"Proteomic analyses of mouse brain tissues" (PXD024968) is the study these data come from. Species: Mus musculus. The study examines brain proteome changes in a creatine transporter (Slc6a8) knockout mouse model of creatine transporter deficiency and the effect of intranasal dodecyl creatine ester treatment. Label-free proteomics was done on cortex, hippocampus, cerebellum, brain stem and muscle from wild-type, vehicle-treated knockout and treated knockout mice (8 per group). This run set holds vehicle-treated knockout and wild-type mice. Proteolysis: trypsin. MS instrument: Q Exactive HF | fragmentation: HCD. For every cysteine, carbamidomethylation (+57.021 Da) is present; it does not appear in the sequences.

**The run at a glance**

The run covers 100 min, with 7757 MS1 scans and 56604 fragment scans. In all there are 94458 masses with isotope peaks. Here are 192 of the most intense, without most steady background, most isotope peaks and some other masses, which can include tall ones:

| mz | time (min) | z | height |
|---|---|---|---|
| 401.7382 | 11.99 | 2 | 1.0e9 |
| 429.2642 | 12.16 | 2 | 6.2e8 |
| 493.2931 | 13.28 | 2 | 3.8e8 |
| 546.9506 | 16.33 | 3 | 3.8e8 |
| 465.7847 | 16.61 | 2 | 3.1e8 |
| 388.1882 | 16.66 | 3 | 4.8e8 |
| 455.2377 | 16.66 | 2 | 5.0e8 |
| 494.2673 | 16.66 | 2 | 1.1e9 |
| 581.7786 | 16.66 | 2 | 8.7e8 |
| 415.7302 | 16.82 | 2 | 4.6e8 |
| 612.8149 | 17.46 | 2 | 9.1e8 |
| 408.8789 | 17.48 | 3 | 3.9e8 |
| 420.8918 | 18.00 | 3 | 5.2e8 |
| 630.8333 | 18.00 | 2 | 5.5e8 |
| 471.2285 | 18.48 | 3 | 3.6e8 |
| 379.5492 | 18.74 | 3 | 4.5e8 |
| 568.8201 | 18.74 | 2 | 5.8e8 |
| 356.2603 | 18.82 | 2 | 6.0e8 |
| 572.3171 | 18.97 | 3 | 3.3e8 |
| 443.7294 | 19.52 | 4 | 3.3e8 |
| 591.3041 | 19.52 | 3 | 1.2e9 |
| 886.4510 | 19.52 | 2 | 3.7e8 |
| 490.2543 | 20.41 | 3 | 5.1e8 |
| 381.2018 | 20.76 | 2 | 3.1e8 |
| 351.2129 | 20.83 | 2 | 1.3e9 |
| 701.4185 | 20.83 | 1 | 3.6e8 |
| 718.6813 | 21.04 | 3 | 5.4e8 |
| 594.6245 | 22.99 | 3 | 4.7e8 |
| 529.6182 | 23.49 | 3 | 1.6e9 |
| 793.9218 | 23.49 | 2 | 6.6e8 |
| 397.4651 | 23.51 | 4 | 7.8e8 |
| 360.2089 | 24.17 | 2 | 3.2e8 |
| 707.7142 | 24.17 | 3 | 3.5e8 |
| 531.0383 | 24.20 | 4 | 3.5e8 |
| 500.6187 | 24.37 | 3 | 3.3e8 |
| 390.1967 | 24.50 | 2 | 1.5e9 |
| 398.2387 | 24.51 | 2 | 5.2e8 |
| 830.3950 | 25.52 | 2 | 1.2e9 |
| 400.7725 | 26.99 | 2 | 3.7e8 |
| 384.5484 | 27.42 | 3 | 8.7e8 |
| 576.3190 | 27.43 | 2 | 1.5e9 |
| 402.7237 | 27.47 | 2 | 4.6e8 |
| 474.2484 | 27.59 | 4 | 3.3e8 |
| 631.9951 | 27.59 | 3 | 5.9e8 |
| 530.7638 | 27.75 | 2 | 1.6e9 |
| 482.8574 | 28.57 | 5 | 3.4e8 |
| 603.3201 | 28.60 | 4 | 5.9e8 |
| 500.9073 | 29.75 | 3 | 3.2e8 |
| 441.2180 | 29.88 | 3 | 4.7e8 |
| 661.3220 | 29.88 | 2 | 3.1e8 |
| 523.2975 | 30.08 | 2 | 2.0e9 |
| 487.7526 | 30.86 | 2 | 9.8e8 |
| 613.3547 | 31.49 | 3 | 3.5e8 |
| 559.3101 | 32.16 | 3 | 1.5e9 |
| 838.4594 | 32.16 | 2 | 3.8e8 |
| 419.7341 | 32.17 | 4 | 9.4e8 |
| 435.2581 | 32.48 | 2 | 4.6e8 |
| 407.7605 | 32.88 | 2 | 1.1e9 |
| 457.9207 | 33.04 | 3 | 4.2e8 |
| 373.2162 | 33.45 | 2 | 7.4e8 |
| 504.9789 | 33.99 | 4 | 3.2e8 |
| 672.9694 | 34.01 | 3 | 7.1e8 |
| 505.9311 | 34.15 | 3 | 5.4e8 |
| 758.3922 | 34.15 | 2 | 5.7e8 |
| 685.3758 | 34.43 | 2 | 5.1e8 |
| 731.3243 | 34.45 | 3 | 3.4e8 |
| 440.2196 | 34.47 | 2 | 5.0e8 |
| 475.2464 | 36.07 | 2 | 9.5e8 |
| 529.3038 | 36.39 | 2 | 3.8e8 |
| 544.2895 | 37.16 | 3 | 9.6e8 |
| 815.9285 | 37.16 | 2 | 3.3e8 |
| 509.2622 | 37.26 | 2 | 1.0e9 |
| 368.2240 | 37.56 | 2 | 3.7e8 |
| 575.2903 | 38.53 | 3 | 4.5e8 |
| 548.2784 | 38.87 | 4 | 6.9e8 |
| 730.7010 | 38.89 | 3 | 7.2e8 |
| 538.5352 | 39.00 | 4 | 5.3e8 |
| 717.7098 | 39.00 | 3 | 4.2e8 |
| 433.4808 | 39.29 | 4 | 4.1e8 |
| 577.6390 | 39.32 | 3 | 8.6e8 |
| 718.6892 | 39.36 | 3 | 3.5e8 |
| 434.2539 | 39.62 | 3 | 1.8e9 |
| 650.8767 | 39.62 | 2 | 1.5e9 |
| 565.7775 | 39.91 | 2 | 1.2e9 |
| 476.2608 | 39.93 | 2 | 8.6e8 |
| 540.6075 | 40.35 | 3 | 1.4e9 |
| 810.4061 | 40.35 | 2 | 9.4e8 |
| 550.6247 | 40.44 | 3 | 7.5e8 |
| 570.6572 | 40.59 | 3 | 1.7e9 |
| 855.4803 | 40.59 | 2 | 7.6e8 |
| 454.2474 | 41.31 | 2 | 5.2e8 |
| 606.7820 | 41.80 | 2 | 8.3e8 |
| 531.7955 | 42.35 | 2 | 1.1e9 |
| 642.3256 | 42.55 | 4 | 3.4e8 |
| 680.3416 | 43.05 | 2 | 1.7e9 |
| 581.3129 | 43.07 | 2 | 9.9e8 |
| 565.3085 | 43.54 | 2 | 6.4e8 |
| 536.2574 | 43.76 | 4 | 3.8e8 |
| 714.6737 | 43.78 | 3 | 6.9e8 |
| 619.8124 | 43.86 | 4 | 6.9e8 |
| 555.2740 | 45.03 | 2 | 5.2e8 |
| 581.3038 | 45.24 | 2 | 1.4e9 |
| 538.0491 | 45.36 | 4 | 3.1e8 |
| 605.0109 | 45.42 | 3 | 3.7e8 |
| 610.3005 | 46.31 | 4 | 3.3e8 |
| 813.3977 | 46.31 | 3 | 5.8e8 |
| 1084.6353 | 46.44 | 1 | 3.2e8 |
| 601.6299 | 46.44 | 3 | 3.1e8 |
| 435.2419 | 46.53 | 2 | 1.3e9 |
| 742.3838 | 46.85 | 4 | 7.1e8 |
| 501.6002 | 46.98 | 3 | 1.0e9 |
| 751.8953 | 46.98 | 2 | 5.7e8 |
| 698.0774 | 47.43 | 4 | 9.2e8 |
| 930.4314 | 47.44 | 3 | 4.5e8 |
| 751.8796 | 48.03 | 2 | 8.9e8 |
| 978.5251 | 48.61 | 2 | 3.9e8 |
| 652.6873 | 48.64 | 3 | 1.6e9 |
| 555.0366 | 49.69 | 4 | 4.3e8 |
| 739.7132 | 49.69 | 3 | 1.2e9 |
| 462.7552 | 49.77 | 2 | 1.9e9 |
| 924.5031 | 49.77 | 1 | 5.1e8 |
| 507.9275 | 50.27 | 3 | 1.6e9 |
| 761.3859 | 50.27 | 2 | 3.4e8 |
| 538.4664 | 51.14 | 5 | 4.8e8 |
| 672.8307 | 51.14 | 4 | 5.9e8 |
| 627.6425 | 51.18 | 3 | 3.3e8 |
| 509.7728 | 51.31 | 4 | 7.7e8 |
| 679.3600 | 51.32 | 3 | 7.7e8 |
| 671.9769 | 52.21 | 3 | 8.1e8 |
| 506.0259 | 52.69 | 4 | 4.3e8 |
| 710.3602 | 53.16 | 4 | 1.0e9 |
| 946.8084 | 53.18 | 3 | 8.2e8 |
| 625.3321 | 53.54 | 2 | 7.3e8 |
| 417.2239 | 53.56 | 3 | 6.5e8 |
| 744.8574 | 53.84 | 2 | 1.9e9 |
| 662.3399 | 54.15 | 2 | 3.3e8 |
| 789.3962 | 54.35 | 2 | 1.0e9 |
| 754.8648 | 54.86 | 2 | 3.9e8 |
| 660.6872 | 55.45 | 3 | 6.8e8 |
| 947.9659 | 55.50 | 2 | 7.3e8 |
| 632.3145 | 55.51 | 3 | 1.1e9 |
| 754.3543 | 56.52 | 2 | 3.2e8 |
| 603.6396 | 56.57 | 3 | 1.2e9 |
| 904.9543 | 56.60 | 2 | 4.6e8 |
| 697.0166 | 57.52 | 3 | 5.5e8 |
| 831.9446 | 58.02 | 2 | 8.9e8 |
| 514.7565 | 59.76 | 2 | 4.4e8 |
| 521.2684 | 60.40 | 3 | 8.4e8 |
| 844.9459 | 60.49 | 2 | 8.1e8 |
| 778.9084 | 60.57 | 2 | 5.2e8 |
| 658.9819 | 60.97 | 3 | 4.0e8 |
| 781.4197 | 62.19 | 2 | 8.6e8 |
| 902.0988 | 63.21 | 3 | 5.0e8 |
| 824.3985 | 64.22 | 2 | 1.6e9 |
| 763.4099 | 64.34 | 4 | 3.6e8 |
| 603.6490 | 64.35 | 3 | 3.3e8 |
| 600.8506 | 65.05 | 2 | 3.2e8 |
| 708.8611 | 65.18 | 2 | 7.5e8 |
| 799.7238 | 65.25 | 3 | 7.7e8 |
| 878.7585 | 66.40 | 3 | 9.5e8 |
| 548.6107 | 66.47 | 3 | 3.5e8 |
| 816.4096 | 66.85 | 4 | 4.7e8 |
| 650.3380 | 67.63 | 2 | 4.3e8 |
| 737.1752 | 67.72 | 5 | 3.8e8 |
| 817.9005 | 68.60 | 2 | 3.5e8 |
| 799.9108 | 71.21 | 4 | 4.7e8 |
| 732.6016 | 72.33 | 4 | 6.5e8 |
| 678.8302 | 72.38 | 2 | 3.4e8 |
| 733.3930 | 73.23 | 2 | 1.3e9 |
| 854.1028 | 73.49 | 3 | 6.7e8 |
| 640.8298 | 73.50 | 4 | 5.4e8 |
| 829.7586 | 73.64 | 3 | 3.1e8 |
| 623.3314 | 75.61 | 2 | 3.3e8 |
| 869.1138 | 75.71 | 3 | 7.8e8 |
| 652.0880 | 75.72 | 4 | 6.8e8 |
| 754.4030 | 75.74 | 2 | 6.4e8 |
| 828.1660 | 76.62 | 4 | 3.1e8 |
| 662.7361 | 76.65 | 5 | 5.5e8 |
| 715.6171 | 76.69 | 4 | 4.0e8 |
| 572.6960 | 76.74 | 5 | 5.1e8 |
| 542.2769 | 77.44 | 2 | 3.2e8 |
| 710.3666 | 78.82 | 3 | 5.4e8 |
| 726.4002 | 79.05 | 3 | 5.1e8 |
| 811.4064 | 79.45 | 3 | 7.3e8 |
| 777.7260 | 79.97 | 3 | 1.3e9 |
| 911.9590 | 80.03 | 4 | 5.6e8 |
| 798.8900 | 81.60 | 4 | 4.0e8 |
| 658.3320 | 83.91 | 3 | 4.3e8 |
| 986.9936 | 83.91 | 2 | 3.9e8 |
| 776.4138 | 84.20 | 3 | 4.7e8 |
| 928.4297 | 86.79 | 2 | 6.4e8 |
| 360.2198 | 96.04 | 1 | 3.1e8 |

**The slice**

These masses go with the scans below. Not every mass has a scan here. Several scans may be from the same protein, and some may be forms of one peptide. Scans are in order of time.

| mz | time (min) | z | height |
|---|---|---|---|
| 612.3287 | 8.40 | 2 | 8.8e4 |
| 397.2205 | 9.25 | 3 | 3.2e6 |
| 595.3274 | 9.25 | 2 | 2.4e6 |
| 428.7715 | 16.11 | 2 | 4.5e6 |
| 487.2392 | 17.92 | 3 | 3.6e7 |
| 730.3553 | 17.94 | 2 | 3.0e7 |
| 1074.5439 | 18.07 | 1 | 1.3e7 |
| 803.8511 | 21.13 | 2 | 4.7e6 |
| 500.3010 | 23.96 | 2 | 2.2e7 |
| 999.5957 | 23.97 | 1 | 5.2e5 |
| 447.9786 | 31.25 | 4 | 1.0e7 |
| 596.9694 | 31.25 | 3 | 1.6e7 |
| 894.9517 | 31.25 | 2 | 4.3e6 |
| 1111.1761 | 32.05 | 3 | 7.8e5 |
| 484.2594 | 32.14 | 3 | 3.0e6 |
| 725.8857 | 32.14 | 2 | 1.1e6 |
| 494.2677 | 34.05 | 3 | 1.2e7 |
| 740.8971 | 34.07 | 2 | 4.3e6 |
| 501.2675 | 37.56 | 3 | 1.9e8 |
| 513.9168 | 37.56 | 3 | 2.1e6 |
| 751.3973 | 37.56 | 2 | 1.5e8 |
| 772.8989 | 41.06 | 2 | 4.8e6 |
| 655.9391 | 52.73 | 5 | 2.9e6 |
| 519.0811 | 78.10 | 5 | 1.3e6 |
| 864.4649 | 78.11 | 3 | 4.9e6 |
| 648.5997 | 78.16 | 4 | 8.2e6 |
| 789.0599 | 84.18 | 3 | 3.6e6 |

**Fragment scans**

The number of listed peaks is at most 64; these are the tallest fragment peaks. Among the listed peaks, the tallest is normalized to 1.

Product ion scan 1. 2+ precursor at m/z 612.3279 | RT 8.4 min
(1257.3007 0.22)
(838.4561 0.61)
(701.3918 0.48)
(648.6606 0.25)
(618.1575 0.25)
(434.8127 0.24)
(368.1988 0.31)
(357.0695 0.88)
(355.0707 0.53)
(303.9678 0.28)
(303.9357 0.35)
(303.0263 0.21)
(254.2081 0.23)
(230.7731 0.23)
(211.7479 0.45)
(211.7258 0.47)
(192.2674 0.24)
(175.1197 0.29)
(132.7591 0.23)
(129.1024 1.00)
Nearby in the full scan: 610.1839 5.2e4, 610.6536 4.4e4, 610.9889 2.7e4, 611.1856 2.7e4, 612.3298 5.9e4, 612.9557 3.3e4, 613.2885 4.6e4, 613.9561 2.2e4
Top candidate: no confident match

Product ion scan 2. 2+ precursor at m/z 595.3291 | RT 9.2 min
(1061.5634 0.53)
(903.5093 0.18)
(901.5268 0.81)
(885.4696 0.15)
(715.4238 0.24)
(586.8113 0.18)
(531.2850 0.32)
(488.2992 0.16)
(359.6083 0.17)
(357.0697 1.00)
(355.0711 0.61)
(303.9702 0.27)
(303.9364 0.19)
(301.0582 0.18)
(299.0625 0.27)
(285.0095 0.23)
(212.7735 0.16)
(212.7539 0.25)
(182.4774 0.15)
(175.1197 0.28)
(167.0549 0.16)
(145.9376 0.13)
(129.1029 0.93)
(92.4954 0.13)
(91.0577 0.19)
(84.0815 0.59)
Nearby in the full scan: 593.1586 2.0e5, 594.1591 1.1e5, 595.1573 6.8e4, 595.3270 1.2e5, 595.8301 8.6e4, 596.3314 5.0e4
Top candidate: KCSVNLANKR (99%)
Assignments: 901.5268 (y8), 84.0815 (imm K-NH3), 1061.5634 (y9), 531.2850 (y9²⁺), 175.1197 (y1), 715.4238 (y6), 586.8113 (p-NH3²⁺), 488.2992 (y4)

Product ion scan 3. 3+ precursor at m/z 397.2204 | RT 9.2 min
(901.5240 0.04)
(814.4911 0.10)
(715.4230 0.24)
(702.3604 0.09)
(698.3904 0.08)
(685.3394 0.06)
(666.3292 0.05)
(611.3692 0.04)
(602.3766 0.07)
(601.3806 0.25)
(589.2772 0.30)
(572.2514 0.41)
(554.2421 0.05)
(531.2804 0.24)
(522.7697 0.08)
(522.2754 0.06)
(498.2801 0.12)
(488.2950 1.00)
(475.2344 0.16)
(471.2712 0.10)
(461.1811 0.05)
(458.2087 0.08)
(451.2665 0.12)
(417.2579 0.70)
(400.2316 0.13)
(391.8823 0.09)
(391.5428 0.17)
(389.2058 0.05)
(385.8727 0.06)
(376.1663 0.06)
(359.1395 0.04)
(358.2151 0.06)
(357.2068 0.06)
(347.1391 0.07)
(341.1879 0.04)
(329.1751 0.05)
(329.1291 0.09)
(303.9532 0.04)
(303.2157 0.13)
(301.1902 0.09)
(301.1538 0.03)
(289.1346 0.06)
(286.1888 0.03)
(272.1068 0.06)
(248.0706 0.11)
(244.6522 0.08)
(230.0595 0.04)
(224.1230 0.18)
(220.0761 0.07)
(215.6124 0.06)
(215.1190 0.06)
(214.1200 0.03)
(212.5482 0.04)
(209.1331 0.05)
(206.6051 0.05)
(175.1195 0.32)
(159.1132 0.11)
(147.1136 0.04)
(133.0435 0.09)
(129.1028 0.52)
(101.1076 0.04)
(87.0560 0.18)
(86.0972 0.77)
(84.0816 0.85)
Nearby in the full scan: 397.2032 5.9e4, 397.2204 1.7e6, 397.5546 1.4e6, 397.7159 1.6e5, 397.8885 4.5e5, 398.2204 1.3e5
Same neutral mass as scan 2, at another charge and at about the same time. The peaks in common include scan 2's y1, y4, y6, y8 and y9²⁺.
Top candidate: KCSVNLANKR (99%)
Assignments: 488.2950 (y4), 84.0816 (imm K-NH3), 86.0972 (imm L/I), 417.2579 (y3), 572.2514 (b5-NH3), 175.1195 (y1), 589.2772 (b5), 601.3806 (y5), 715.4230 (y6), 531.2804 (y9²⁺), 87.0560 (imm N), 391.5428 (p-NH3³⁺), 475.2344 (b4), 303.2157 (y2), 400.2316 (y3-NH3), 451.2665 (y8²⁺), 248.0706 (internal CS), 471.2712 (y4-NH3), 814.4911 (y7), 329.1291 (internal CSV-H2O), 301.1902 (y5²⁺), 702.3604 (b6), 133.0435 (imm C(cam)), 698.3904 (y6-NH3), 244.6522 (y4²⁺), 522.7697 (y9-NH3²⁺), 458.2087 (b4-NH3), 220.0761 (internal CS-CO), 347.1391 (internal CSV), 289.1346 (b2), 272.1068 (b2-NH3), 685.3394 (b6-NH3), 358.2151 (y6²⁺), 376.1663 (b3), 522.2754 (y9-H2O²⁺), 461.1811 (internal CSVN), 209.1331 (y3²⁺), 230.0595 (internal CS-H2O), 359.1395 (b3-NH3), 101.1076 (a1), 901.5240 (y8), 286.1888 (y2-NH3), 214.1200 (internal VN), 301.1538 (internal SVN)

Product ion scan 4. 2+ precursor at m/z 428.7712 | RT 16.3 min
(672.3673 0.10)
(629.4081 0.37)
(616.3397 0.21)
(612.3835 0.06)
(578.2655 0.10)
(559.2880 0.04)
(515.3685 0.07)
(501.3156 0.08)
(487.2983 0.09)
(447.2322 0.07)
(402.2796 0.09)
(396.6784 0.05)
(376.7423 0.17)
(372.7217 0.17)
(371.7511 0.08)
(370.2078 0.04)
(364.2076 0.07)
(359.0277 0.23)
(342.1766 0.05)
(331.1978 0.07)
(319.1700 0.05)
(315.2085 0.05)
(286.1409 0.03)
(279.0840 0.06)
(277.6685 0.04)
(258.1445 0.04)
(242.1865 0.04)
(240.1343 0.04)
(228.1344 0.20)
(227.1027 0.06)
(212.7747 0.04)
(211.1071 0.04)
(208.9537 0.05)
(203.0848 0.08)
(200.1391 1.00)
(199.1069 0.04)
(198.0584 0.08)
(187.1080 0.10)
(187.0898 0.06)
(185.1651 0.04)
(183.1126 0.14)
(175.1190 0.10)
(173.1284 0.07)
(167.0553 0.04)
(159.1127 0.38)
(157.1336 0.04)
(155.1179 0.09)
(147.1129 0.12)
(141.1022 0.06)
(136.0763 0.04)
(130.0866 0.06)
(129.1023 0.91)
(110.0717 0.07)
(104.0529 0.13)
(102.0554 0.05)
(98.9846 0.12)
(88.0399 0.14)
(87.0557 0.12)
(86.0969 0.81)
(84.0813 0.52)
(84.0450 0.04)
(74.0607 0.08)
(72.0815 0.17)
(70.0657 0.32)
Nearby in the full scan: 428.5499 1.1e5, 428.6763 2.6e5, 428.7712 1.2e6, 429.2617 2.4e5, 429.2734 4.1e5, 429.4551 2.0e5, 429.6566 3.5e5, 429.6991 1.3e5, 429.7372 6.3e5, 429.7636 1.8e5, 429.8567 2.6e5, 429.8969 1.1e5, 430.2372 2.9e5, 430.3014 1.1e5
Top candidate: NINIVRK (98%)
Assignments: 200.1391 (a2), 129.1023 (y1-H2O), 86.0969 (imm L/I), 84.0813 (imm K-NH3), 629.4081 (y5), 228.1344 (b2), 72.0815 (imm V), 87.0557 (a1), 147.1129 (y1), 402.2796 (y3), 371.7511 (y6²⁺), 515.3685 (y4), 130.0866 (y1-NH3), 612.3835 (y5-NH3), 342.1766 (b3), 315.2085 (y5²⁺), 211.1071 (b2-NH3)

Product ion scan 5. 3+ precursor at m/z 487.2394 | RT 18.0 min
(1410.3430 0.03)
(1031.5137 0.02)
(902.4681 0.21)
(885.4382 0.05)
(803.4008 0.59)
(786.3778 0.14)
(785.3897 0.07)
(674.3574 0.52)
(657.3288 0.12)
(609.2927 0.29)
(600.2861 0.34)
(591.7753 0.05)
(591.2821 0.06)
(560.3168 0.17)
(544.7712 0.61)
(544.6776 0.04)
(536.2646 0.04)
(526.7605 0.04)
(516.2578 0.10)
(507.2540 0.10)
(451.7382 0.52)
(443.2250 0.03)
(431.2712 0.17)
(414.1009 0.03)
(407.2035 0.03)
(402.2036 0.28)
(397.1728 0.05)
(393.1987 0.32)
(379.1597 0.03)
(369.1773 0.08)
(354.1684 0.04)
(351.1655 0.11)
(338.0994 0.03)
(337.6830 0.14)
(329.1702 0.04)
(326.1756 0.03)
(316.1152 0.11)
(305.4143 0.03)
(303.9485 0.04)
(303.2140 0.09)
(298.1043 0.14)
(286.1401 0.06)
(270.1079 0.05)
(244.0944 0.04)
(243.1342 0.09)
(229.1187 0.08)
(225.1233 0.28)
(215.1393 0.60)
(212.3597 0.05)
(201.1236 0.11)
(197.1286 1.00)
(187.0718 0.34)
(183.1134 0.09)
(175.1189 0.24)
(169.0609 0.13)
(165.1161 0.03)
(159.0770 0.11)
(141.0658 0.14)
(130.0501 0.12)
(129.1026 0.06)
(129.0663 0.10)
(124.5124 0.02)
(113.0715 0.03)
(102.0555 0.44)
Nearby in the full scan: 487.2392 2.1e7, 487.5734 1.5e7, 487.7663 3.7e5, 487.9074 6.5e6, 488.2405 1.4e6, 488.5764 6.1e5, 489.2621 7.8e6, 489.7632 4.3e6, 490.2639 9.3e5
Top candidate: ELEGEVENEQKR (99%)
Assignments: 544.7712 (y9²⁺), 215.1393 (a2), 803.4008 (y6), 451.7382 (y7²⁺), 674.3574 (y5), 102.0555 (a1), 187.0718 (internal EG), 600.2861 (y10-H2O²⁺), 393.1987 (y6-H2O²⁺), 609.2927 (y10²⁺), 402.2036 (y6²⁺), 225.1233 (b2-H2O), 175.1189 (y1), 902.4681 (y7), 431.2712 (y3), 560.3168 (y4), 298.1043 (internal EGE-H2O), 337.6830 (y5²⁺), 786.3778 (y6-NH3), 169.0609 (internal EG-H2O), 657.3288 (y5-NH3), 316.1152 (internal EGE), 159.0770 (internal EG-CO), 201.1236 (internal EV-CO), 507.2540 (y8-H2O²⁺), 516.2578 (y8²⁺), 243.1342 (b2), 303.2140 (y2), 229.1187 (internal EV), 785.3897 (y6-H2O), 286.1401 (internal GEV), 885.4382 (y7-NH3), 354.1684 (b3-H2O), 329.1702 (y5-NH3²⁺), 244.0944 (internal EN), 443.2250 (y7-NH3²⁺), 1031.5137 (y8)

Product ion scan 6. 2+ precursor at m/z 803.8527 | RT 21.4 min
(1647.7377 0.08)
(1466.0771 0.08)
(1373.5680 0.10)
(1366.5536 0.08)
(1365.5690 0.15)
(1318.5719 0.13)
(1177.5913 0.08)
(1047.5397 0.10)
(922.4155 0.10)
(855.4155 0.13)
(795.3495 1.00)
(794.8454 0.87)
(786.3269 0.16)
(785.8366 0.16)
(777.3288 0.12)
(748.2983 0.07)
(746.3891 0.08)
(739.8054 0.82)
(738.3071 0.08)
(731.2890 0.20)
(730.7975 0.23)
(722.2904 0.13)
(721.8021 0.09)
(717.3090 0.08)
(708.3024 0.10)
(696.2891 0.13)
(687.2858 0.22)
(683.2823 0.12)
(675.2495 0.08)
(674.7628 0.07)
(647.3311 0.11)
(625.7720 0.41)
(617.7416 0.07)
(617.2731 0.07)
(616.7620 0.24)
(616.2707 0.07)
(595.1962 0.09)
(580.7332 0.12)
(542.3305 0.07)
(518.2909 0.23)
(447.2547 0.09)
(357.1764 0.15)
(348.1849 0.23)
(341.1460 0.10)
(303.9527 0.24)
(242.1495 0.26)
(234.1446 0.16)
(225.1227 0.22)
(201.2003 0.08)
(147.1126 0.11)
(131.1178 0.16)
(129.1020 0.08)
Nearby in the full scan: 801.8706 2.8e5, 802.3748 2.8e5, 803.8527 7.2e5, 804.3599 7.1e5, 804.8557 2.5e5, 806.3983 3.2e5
Top candidate: unknown

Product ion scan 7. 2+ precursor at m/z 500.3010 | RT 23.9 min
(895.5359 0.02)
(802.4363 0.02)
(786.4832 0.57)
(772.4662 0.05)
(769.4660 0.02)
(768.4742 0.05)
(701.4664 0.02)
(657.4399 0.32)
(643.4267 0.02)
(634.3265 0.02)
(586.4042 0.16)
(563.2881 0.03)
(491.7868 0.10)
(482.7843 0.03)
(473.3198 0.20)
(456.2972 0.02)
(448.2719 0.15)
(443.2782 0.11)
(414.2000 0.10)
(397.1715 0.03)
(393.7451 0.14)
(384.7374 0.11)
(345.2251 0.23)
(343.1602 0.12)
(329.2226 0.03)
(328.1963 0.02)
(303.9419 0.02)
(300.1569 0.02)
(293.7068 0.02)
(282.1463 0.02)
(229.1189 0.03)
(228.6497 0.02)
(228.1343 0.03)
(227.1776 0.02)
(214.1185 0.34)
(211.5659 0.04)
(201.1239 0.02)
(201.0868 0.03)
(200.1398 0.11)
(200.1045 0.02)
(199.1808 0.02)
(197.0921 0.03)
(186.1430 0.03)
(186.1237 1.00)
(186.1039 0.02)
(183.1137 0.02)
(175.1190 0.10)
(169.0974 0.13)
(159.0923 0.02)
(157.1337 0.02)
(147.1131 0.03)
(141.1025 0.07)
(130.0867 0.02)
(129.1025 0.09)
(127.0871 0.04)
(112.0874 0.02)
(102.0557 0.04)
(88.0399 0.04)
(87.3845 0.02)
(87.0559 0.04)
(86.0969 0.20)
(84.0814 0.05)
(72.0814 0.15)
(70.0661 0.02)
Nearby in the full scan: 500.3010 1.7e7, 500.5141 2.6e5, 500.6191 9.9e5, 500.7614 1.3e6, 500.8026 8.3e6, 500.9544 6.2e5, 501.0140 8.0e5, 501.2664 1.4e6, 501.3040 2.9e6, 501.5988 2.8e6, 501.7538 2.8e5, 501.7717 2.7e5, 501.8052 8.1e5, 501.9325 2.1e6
Top candidate: NVEAIKGLR (99%)
Assignments: 186.1237 (a2), 786.4832 (y7), 214.1185 (b2), 657.4399 (y6), 345.2251 (y3), 473.3198 (y4), 86.0969 (imm L/I), 586.4042 (y5), 72.0814 (imm V), 393.7451 (y7²⁺), 343.1602 (b3), 384.7374 (y7-H2O²⁺), 443.2782 (y8²⁺), 175.1190 (y1), 414.2000 (b4), 491.7868 (p-NH3²⁺), 768.4742 (y7-H2O), 84.0814 (imm K-NH3), 87.0559 (a1), 102.0557 (imm E), 229.1189 (internal VE), 397.1715 (b4-NH3), 201.0868 (internal EA), 197.0921 (b2-NH3), 329.2226 (y6²⁺), 300.1569 (internal VEA), 201.1239 (internal VE-CO), 293.7068 (y5²⁺), 328.1963 (b6²⁺), 282.1463 (internal VEA-H2O), 456.2972 (y4-NH3), 112.0874 (imm R-NH3), 228.6497 (y4-NH3²⁺)

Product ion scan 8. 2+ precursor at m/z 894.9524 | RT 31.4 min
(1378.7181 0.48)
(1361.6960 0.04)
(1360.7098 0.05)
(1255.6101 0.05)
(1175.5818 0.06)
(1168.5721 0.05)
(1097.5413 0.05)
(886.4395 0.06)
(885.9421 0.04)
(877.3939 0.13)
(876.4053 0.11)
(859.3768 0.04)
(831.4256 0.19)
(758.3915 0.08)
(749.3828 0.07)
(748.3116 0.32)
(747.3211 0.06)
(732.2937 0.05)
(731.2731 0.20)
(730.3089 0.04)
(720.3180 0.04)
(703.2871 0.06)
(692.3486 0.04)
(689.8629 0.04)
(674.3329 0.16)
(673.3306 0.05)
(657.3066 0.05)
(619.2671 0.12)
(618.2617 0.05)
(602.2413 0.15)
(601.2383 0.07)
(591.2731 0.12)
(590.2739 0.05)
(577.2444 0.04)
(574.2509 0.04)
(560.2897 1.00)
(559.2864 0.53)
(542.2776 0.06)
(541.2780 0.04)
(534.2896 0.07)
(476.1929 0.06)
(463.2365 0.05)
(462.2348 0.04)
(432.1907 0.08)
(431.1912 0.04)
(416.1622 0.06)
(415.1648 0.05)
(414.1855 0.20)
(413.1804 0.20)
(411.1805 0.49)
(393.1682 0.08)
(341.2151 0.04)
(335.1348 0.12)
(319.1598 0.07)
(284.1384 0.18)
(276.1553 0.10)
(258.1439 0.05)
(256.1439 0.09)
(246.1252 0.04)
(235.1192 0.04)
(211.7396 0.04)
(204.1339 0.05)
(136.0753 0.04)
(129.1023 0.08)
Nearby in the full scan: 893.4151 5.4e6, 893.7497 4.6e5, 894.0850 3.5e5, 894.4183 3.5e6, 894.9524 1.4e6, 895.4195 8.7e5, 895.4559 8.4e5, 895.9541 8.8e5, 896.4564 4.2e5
Top candidate: CLHPLASETFVSKDGK (90%)
Assignments: 411.1805 (b3), 1378.7181 (y13), 393.1682 (b3-H2O), 758.3915 (y14²⁺), 129.1023 (y1-H2O), 319.1598 (y3), 749.3828 (y14-H2O²⁺), 534.2896 (y5), 886.4395 (p-NH3²⁺), 1168.5721 (y11), 1255.6101 (b11), 1097.5413 (y10), 1360.7098 (y13-H2O), 204.1339 (y2), 885.9421 (p-H2O²⁺), 1361.6960 (y13-NH3), 692.3486 (b6), 689.8629 (y13²⁺), 246.1252 (a2)

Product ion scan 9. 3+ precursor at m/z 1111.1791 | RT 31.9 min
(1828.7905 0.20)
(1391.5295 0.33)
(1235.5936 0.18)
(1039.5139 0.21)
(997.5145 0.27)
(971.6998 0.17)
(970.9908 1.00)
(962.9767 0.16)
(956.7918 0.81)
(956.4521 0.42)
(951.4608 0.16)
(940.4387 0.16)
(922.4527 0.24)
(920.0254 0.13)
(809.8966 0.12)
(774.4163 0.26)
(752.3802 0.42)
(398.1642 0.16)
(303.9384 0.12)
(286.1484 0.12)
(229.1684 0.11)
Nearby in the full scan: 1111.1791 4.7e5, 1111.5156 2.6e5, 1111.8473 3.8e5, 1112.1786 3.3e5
Top candidate: SDFDPGQDTYQHPPKDSSGQRVDVSPTSQR (60%)
Assignments: 970.9908 (y18²⁺), 752.3802 (y14²⁺), 1391.5295 (b12), 774.4163 (y7), 922.4527 (y17²⁺), 1039.5139 (y19²⁺), 1828.7905 (b16), 1235.5936 (y22²⁺), 398.1642 (internal DPGQ), 809.8966 (y15²⁺), 286.1484 (y2-NH3)

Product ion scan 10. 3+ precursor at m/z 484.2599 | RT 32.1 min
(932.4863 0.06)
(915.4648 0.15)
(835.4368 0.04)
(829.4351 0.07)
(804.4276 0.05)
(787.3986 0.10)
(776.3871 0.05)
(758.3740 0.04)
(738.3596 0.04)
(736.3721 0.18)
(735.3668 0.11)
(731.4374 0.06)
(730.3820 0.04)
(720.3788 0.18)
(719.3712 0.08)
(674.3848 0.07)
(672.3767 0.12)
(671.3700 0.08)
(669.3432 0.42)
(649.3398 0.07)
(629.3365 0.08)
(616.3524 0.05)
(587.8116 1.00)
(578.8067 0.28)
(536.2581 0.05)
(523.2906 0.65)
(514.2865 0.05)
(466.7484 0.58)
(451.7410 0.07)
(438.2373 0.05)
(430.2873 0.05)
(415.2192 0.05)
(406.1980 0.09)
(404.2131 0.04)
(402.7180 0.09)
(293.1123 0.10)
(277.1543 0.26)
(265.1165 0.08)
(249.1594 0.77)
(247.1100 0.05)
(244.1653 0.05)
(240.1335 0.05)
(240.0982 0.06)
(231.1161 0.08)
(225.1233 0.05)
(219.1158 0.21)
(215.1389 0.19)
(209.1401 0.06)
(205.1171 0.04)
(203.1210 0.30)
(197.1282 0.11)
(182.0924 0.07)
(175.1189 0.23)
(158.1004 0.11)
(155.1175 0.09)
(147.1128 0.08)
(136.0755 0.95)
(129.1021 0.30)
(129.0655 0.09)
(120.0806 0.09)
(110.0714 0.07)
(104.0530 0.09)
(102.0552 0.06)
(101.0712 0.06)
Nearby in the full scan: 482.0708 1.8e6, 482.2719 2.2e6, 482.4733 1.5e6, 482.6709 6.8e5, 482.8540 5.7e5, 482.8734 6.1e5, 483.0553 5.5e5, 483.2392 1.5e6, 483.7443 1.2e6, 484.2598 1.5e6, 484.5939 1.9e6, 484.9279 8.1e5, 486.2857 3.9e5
Top candidate: LYEIGAGTSEVRR (99%)
Assignments: 587.8116 (y11²⁺), 136.0755 (imm Y), 249.1594 (a2), 523.2906 (y10²⁺), 466.7484 (y9²⁺), 669.3432 (y12²⁺), 578.8067 (y11-H2O²⁺), 277.1543 (b2), 175.1189 (y1), 915.4648 (y9-NH3), 787.3986 (b8-H2O), 293.1123 (internal YE), 402.7180 (y7²⁺), 129.0655 (internal GA), 406.1980 (b3), 265.1165 (internal YE-CO), 101.0712 (internal GA-CO), 932.4863 (y9), 102.0552 (imm E), 514.2865 (y10-H2O²⁺), 430.2873 (y3), 438.2373 (y8²⁺), 804.4276 (y7), 730.3820 (y6-NH3)

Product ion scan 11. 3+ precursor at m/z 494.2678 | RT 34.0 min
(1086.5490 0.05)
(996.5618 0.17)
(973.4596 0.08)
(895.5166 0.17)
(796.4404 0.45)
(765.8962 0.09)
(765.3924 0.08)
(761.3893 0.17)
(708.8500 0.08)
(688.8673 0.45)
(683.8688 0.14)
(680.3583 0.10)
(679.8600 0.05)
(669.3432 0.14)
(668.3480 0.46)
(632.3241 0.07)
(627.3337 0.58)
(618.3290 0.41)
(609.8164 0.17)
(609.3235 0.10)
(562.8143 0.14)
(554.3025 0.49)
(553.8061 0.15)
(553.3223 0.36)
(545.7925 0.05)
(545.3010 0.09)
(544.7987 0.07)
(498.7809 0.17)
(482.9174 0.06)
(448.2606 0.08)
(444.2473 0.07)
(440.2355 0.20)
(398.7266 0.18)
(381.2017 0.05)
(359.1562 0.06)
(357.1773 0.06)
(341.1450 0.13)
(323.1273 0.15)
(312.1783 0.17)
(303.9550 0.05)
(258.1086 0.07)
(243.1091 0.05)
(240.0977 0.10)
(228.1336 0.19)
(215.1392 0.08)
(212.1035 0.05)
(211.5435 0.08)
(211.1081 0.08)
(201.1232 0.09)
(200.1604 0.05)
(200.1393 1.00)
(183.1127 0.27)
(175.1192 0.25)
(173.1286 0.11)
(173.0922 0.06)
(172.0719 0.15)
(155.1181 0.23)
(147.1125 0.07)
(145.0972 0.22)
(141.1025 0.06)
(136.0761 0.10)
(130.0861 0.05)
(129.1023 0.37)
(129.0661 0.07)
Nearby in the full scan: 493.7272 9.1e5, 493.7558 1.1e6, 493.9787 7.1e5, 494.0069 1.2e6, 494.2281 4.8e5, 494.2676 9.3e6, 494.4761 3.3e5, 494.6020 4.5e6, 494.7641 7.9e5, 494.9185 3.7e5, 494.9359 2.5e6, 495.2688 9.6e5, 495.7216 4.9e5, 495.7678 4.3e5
Top candidate: NLEQTVKDLQHR (99%)
Assignments: 200.1393 (a2), 627.3337 (y10²⁺), 554.3025 (y9-NH3²⁺), 668.3480 (y5), 796.4404 (y6), 618.3290 (y10-H2O²⁺), 553.3223 (y4), 183.1127 (internal TV-H2O), 175.1192 (y1), 440.2355 (y3), 228.1336 (b2), 398.7266 (y6²⁺), 996.5618 (y8), 498.7809 (y8²⁺), 312.1783 (y2), 895.5166 (y7), 553.8061 (y9-H2O²⁺), 562.8143 (y9²⁺), 683.8688 (y11²⁺), 341.1450 (internal EQT-H2O), 173.1286 (internal TV-CO), 240.0977 (internal EQ-H2O), 201.1232 (internal TV), 211.1081 (b2-NH3), 448.2606 (y7²⁺), 258.1086 (internal EQ), 444.2473 (internal TVKD), 357.1773 (b3), 359.1562 (internal EQT)

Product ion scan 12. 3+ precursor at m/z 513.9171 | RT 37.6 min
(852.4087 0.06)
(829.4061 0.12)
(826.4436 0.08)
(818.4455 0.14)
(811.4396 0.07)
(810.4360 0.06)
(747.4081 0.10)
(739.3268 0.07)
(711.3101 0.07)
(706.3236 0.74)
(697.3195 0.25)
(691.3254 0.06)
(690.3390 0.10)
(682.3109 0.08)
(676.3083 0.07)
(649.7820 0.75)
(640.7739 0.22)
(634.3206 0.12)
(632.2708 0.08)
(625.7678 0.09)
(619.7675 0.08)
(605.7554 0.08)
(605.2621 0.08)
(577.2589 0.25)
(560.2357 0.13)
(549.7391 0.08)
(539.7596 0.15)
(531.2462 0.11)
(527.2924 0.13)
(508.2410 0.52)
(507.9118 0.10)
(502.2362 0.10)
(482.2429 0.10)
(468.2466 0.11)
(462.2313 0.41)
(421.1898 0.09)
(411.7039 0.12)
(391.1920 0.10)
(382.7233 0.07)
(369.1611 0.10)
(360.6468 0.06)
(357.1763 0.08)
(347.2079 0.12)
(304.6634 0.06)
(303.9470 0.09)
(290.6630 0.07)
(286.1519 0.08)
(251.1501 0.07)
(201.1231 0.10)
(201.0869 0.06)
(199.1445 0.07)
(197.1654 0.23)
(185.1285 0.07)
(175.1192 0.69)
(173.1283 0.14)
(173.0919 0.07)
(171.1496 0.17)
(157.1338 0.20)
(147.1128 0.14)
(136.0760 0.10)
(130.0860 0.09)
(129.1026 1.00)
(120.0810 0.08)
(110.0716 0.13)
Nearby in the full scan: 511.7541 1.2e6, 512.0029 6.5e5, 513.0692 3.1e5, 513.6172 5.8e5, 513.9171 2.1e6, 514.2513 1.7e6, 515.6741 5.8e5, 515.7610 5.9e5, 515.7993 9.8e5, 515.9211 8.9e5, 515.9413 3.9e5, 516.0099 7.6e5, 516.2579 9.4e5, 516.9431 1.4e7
Top candidate: KIAEQELLDASER with a calcium ion in place of two protons (+37.947 Da); the site is not settled (90%)
Assignments: 649.7820 (y11²⁺), 706.3236 (y12²⁺), 175.1192 (y1), 508.2410 (p-NH3³⁺), 462.2313 (y4), 697.3195 (y12-H2O²⁺), 577.2589 (y5), 640.7739 (y11-H2O²⁺), 157.1338 (internal IA-CO), 539.7596 (b9²⁺), 560.2357 (y5-NH3), 531.2462 (b9-NH3²⁺), 482.2429 (b8²⁺), 690.3390 (y6), 369.1611 (b6²⁺), 507.9118 (p-H2O³⁺), 391.1920 (y3), 286.1519 (y2-H2O), 605.2621 (y10-H2O²⁺), 549.7391 (y9²⁺), 605.7554 (y10-NH3²⁺), 185.1285 (internal IA), 173.0919 (internal AE-CO), 360.6468 (b6-NH3²⁺), 201.0869 (internal AE)

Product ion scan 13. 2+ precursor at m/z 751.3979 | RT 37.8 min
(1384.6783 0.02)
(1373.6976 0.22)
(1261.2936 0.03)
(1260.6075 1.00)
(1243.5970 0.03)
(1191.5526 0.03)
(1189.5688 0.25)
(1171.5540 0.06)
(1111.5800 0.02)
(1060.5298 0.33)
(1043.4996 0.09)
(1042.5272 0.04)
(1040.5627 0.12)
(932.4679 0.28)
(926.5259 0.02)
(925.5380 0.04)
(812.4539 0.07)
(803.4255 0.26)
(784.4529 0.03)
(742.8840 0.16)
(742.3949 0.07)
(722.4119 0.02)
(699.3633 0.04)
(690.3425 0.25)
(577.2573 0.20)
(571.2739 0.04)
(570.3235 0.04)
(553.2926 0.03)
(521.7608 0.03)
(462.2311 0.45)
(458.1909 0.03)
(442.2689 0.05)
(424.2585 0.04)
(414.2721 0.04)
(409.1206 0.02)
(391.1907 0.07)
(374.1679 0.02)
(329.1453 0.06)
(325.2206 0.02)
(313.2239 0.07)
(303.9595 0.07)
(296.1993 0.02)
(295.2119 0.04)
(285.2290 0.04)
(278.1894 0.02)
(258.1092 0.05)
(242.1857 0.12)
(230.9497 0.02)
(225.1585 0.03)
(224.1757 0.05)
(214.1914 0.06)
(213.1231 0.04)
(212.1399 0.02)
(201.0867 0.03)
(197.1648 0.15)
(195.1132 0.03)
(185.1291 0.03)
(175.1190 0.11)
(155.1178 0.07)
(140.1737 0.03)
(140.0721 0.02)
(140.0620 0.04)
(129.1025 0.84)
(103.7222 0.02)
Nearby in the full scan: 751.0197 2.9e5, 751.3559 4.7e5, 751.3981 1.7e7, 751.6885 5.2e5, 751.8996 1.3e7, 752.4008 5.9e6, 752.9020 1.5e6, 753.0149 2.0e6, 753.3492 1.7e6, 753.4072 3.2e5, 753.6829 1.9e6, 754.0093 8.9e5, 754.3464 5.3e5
Relative to scan 12, the neutral mass is about 37.95 Da lighter. The peaks in common include that scan's y1, y3, y4, y5 and y6.
Top candidate: KIAEQELLDASER (99%)
Assignments: 1260.6075 (y11), 462.2311 (y4), 1060.5298 (y9), 932.4679 (y8), 803.4255 (y7), 1189.5688 (y10), 690.3425 (y6), 1373.6976 (y12), 577.2573 (y5), 742.8840 (p-NH3²⁺), 1040.5627 (b9), 242.1857 (b2), 175.1190 (y1), 1043.4996 (y9-NH3), 391.1907 (y3), 313.2239 (b3), 742.3949 (p-H2O²⁺), 812.4539 (b7), 329.1453 (internal AEQ), 1171.5540 (y10-H2O), 214.1914 (a2), 224.1757 (b2-H2O), 442.2689 (b4), 258.1092 (internal EQ), 1042.5272 (y9-H2O), 414.2721 (a4), 285.2290 (a3), 295.2119 (b3-H2O), 925.5380 (b8), 699.3633 (b6), 570.3235 (b5), 424.2585 (b4-H2O), 185.1291 (internal IA), 784.4529 (a7), 225.1585 (b2-NH3), 458.1909 (internal AEQE), 201.0867 (internal AE), 521.7608 (y9-H2O²⁺), 553.2926 (b5-NH3), 296.1993 (b3-NH3), 374.1679 (y3-NH3)

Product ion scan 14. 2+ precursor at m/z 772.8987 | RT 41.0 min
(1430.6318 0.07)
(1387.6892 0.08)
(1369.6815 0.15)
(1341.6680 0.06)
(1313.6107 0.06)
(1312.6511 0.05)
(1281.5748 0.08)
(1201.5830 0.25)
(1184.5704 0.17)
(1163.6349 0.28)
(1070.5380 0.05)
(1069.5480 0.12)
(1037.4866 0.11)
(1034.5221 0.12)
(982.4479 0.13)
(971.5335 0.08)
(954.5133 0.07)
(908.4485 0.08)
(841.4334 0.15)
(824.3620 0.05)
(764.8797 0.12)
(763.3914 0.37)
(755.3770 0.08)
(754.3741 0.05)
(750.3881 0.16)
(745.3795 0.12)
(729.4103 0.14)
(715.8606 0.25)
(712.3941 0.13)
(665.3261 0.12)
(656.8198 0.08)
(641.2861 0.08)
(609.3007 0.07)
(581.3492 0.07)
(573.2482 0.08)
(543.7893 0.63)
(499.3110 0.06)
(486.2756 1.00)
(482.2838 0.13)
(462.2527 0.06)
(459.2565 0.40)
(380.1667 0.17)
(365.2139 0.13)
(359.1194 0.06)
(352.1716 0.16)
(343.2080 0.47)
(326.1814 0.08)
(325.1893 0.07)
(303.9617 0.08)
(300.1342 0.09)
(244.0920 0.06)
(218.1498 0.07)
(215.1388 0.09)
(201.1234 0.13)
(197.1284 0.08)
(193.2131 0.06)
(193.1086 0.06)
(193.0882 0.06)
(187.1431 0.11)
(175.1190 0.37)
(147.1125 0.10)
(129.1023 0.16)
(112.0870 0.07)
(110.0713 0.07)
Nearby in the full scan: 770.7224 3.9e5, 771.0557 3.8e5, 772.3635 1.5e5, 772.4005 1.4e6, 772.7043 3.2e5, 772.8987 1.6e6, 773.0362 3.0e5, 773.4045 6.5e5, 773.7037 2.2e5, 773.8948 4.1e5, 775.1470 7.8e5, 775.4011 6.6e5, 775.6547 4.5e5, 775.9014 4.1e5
Top candidate: unidentified

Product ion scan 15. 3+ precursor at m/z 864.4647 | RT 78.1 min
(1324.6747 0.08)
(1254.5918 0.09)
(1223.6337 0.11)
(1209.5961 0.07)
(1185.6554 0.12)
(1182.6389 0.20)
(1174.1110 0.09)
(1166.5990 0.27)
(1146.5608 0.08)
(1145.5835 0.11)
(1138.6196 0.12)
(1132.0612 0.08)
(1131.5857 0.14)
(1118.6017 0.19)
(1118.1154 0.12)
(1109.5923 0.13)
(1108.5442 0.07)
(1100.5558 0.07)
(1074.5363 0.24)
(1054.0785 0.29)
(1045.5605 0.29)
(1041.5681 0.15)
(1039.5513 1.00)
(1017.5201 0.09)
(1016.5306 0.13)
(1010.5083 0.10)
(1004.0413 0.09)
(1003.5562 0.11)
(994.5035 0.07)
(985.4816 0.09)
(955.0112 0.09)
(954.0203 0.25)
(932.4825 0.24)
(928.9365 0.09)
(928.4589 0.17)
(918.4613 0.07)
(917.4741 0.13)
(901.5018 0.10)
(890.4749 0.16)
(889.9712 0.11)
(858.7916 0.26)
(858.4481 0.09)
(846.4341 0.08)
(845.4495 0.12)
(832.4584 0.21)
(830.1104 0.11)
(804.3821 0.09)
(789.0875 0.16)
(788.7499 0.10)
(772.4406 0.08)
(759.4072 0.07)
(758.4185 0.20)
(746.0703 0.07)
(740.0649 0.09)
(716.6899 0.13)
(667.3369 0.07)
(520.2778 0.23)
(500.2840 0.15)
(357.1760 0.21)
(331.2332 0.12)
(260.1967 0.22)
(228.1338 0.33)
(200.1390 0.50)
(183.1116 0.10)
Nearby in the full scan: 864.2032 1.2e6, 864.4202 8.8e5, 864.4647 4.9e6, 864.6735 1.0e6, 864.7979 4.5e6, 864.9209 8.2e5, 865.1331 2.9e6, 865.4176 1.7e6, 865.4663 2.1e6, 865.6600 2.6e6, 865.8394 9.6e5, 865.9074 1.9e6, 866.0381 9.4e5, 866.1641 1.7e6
Against scan 11, the neutral mass is about 1110.59 Da heavier. The peaks in common include that scan's b2 and b3. Moved by the same mass, divided by the ion's charge: scan 11's y6²⁺ to 954.0203 (y16²⁺ here), y7²⁺ to 1003.5562 (y17²⁺ here), y8²⁺ to 1054.0785 (y18²⁺ here), y9²⁺ to 1118.1154 (y19²⁺ here), y10²⁺ to 1182.6389 (y20²⁺ here).
Top candidate: NLEQTVKDLQHRLDEAEQLALK (99%)
Assignments: 200.1390 (a2), 228.1338 (b2), 1054.0785 (y18²⁺), 1045.5605 (y18-NH3²⁺), 1166.5990 (b20²⁺), 858.7916 (p-NH3³⁺), 954.0203 (y16²⁺), 1074.5363 (b18²⁺), 260.1967 (y2), 832.4584 (y14²⁺), 357.1760 (b3), 1182.6389 (y20²⁺), 789.0875 (y20³⁺ 13C), 890.4749 (y15²⁺ 13C), 1041.5681 (b9), 1109.5923 (y19-NH3²⁺), 1016.5306 (y9), 1118.1154 (y19²⁺), 331.2332 (y3), 889.9712 (y15²⁺), 1003.5562 (y17²⁺), 788.7499 (y20³⁺), 1010.5083 (b17²⁺), 901.5018 (y8), 1174.1110 (y20-NH3²⁺), 667.3369 (b6-H2O)

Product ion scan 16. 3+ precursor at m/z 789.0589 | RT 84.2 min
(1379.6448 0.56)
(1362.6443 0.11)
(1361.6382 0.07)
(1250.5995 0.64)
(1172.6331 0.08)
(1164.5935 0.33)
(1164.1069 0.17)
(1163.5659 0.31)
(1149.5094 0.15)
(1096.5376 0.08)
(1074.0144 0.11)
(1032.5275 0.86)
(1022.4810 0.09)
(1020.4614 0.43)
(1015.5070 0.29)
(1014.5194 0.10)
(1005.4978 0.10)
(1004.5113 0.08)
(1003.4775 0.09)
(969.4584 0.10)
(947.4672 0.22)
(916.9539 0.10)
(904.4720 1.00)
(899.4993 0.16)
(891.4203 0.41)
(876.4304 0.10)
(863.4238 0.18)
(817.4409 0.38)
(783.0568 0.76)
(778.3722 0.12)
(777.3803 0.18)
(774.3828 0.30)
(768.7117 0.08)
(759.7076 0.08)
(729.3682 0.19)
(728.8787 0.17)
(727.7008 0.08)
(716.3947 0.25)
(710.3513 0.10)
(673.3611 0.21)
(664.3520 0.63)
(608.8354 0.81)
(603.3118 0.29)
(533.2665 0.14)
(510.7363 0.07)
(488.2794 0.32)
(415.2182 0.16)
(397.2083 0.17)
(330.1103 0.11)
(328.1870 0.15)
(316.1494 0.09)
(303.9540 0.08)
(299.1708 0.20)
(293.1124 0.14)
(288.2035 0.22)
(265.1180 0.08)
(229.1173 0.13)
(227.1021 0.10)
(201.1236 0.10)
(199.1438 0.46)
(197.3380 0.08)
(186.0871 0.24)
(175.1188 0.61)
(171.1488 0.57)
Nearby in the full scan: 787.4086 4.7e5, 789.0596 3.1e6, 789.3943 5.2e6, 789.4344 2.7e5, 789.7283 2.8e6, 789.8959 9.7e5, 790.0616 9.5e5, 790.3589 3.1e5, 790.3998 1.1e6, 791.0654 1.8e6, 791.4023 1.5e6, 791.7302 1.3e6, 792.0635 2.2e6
Top candidate: ANLLQAEIEELRATLEQTER with a calcium ion in place of two protons (+37.947 Da); the site is not settled (40%)
Assignments: 608.8354 (y10²⁺), 783.0568 (p-H2O³⁺), 664.3520 (y11-H2O²⁺), 175.1188 (y1), 1020.4614 (b9), 891.4203 (b8), 186.0871 (b2), 947.4672 (y8), 673.3611 (y11²⁺), 299.1708 (b3), 729.3682 (y12-NH3²⁺), 863.4238 (a8), 728.8787 (y12-H2O²⁺), 415.2182 (internal ATLE), 1149.5094 (b10), 533.2665 (y4), 916.9539 (b16²⁺)

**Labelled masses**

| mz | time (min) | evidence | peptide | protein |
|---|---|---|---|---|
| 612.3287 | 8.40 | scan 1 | unlabelled | - |
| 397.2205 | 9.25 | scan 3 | KCSVNLANKR | Fhl1 |
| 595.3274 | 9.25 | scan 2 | KCSVNLANKR | Fhl1 |
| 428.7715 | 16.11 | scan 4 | NINIVRK | Aco2 |
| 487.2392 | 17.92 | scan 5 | ELEGEVENEQKR | Myh1 (or a close relative) |
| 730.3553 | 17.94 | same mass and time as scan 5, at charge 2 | ELEGEVENEQKR | Myh1 (or a close relative) |
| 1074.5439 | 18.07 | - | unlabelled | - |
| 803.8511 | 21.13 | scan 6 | unlabelled | - |
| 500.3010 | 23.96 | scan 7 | NVEAIKGLR | Myh1 |
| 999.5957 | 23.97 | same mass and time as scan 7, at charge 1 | NVEAIKGLR | Myh1 |
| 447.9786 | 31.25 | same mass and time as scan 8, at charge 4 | CLHPLASETFVSKDGK | Fhl1 |
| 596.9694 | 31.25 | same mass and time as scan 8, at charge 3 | CLHPLASETFVSKDGK | Fhl1 |
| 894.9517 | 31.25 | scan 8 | CLHPLASETFVSKDGK | Fhl1 |
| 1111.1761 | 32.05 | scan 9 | SDFDPGQDTYQHPPKDSSGQRVDVSPTSQR (uncertain) | Aco2, if the peptide is right |
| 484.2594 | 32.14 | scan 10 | LYEIGAGTSEVRR | Ivd |
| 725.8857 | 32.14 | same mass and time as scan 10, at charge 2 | LYEIGAGTSEVRR | Ivd |
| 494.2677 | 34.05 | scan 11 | NLEQTVKDLQHR | Myh1 (or a close relative) |
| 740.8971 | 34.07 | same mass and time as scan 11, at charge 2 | NLEQTVKDLQHR | Myh1 (or a close relative) |
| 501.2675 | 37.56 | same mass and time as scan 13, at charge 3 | KIAEQELLDASER | Myh1 (or a close relative) |
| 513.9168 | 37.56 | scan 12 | KIAEQELLDASER + a calcium ion in place of two protons (+37.947 Da) (site open) | Myh1 (or a close relative) |
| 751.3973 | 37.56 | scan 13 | KIAEQELLDASER | Myh1 (or a close relative) |
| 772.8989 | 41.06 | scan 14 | unlabelled | - |
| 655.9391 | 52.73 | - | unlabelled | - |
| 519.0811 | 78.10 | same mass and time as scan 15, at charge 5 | NLEQTVKDLQHRLDEAEQLALK | Myh1 (or a close relative) |
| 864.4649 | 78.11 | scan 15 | NLEQTVKDLQHRLDEAEQLALK | Myh1 (or a close relative) |
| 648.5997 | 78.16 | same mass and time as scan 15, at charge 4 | NLEQTVKDLQHRLDEAEQLALK | Myh1 (or a close relative) |
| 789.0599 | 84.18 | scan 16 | ANLLQAEIEELRATLEQTER with a calcium ion in place of two protons (+37.947 Da); the site is not settled (only a guess) | Myh1 (or a close relative), if the peptide is right |

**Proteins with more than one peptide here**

- Scans 2, 3 and 8: 2 peptides of Four and a half LIM domains protein 1 (Fhl1, P97447). These scans cover residues 71-86 and 254-263 of its 280 residues.
- Scans 5, 7, 11, 12, 13 and 15: 5 peptides of Myosin-1 (Myh1, Q5SX40). These scans cover residues 1707-1719, 1792-1813 and 1828-1848 of its 1942 residues. 4 of the peptides could also come from a close relative. Scan 16 may belong here too.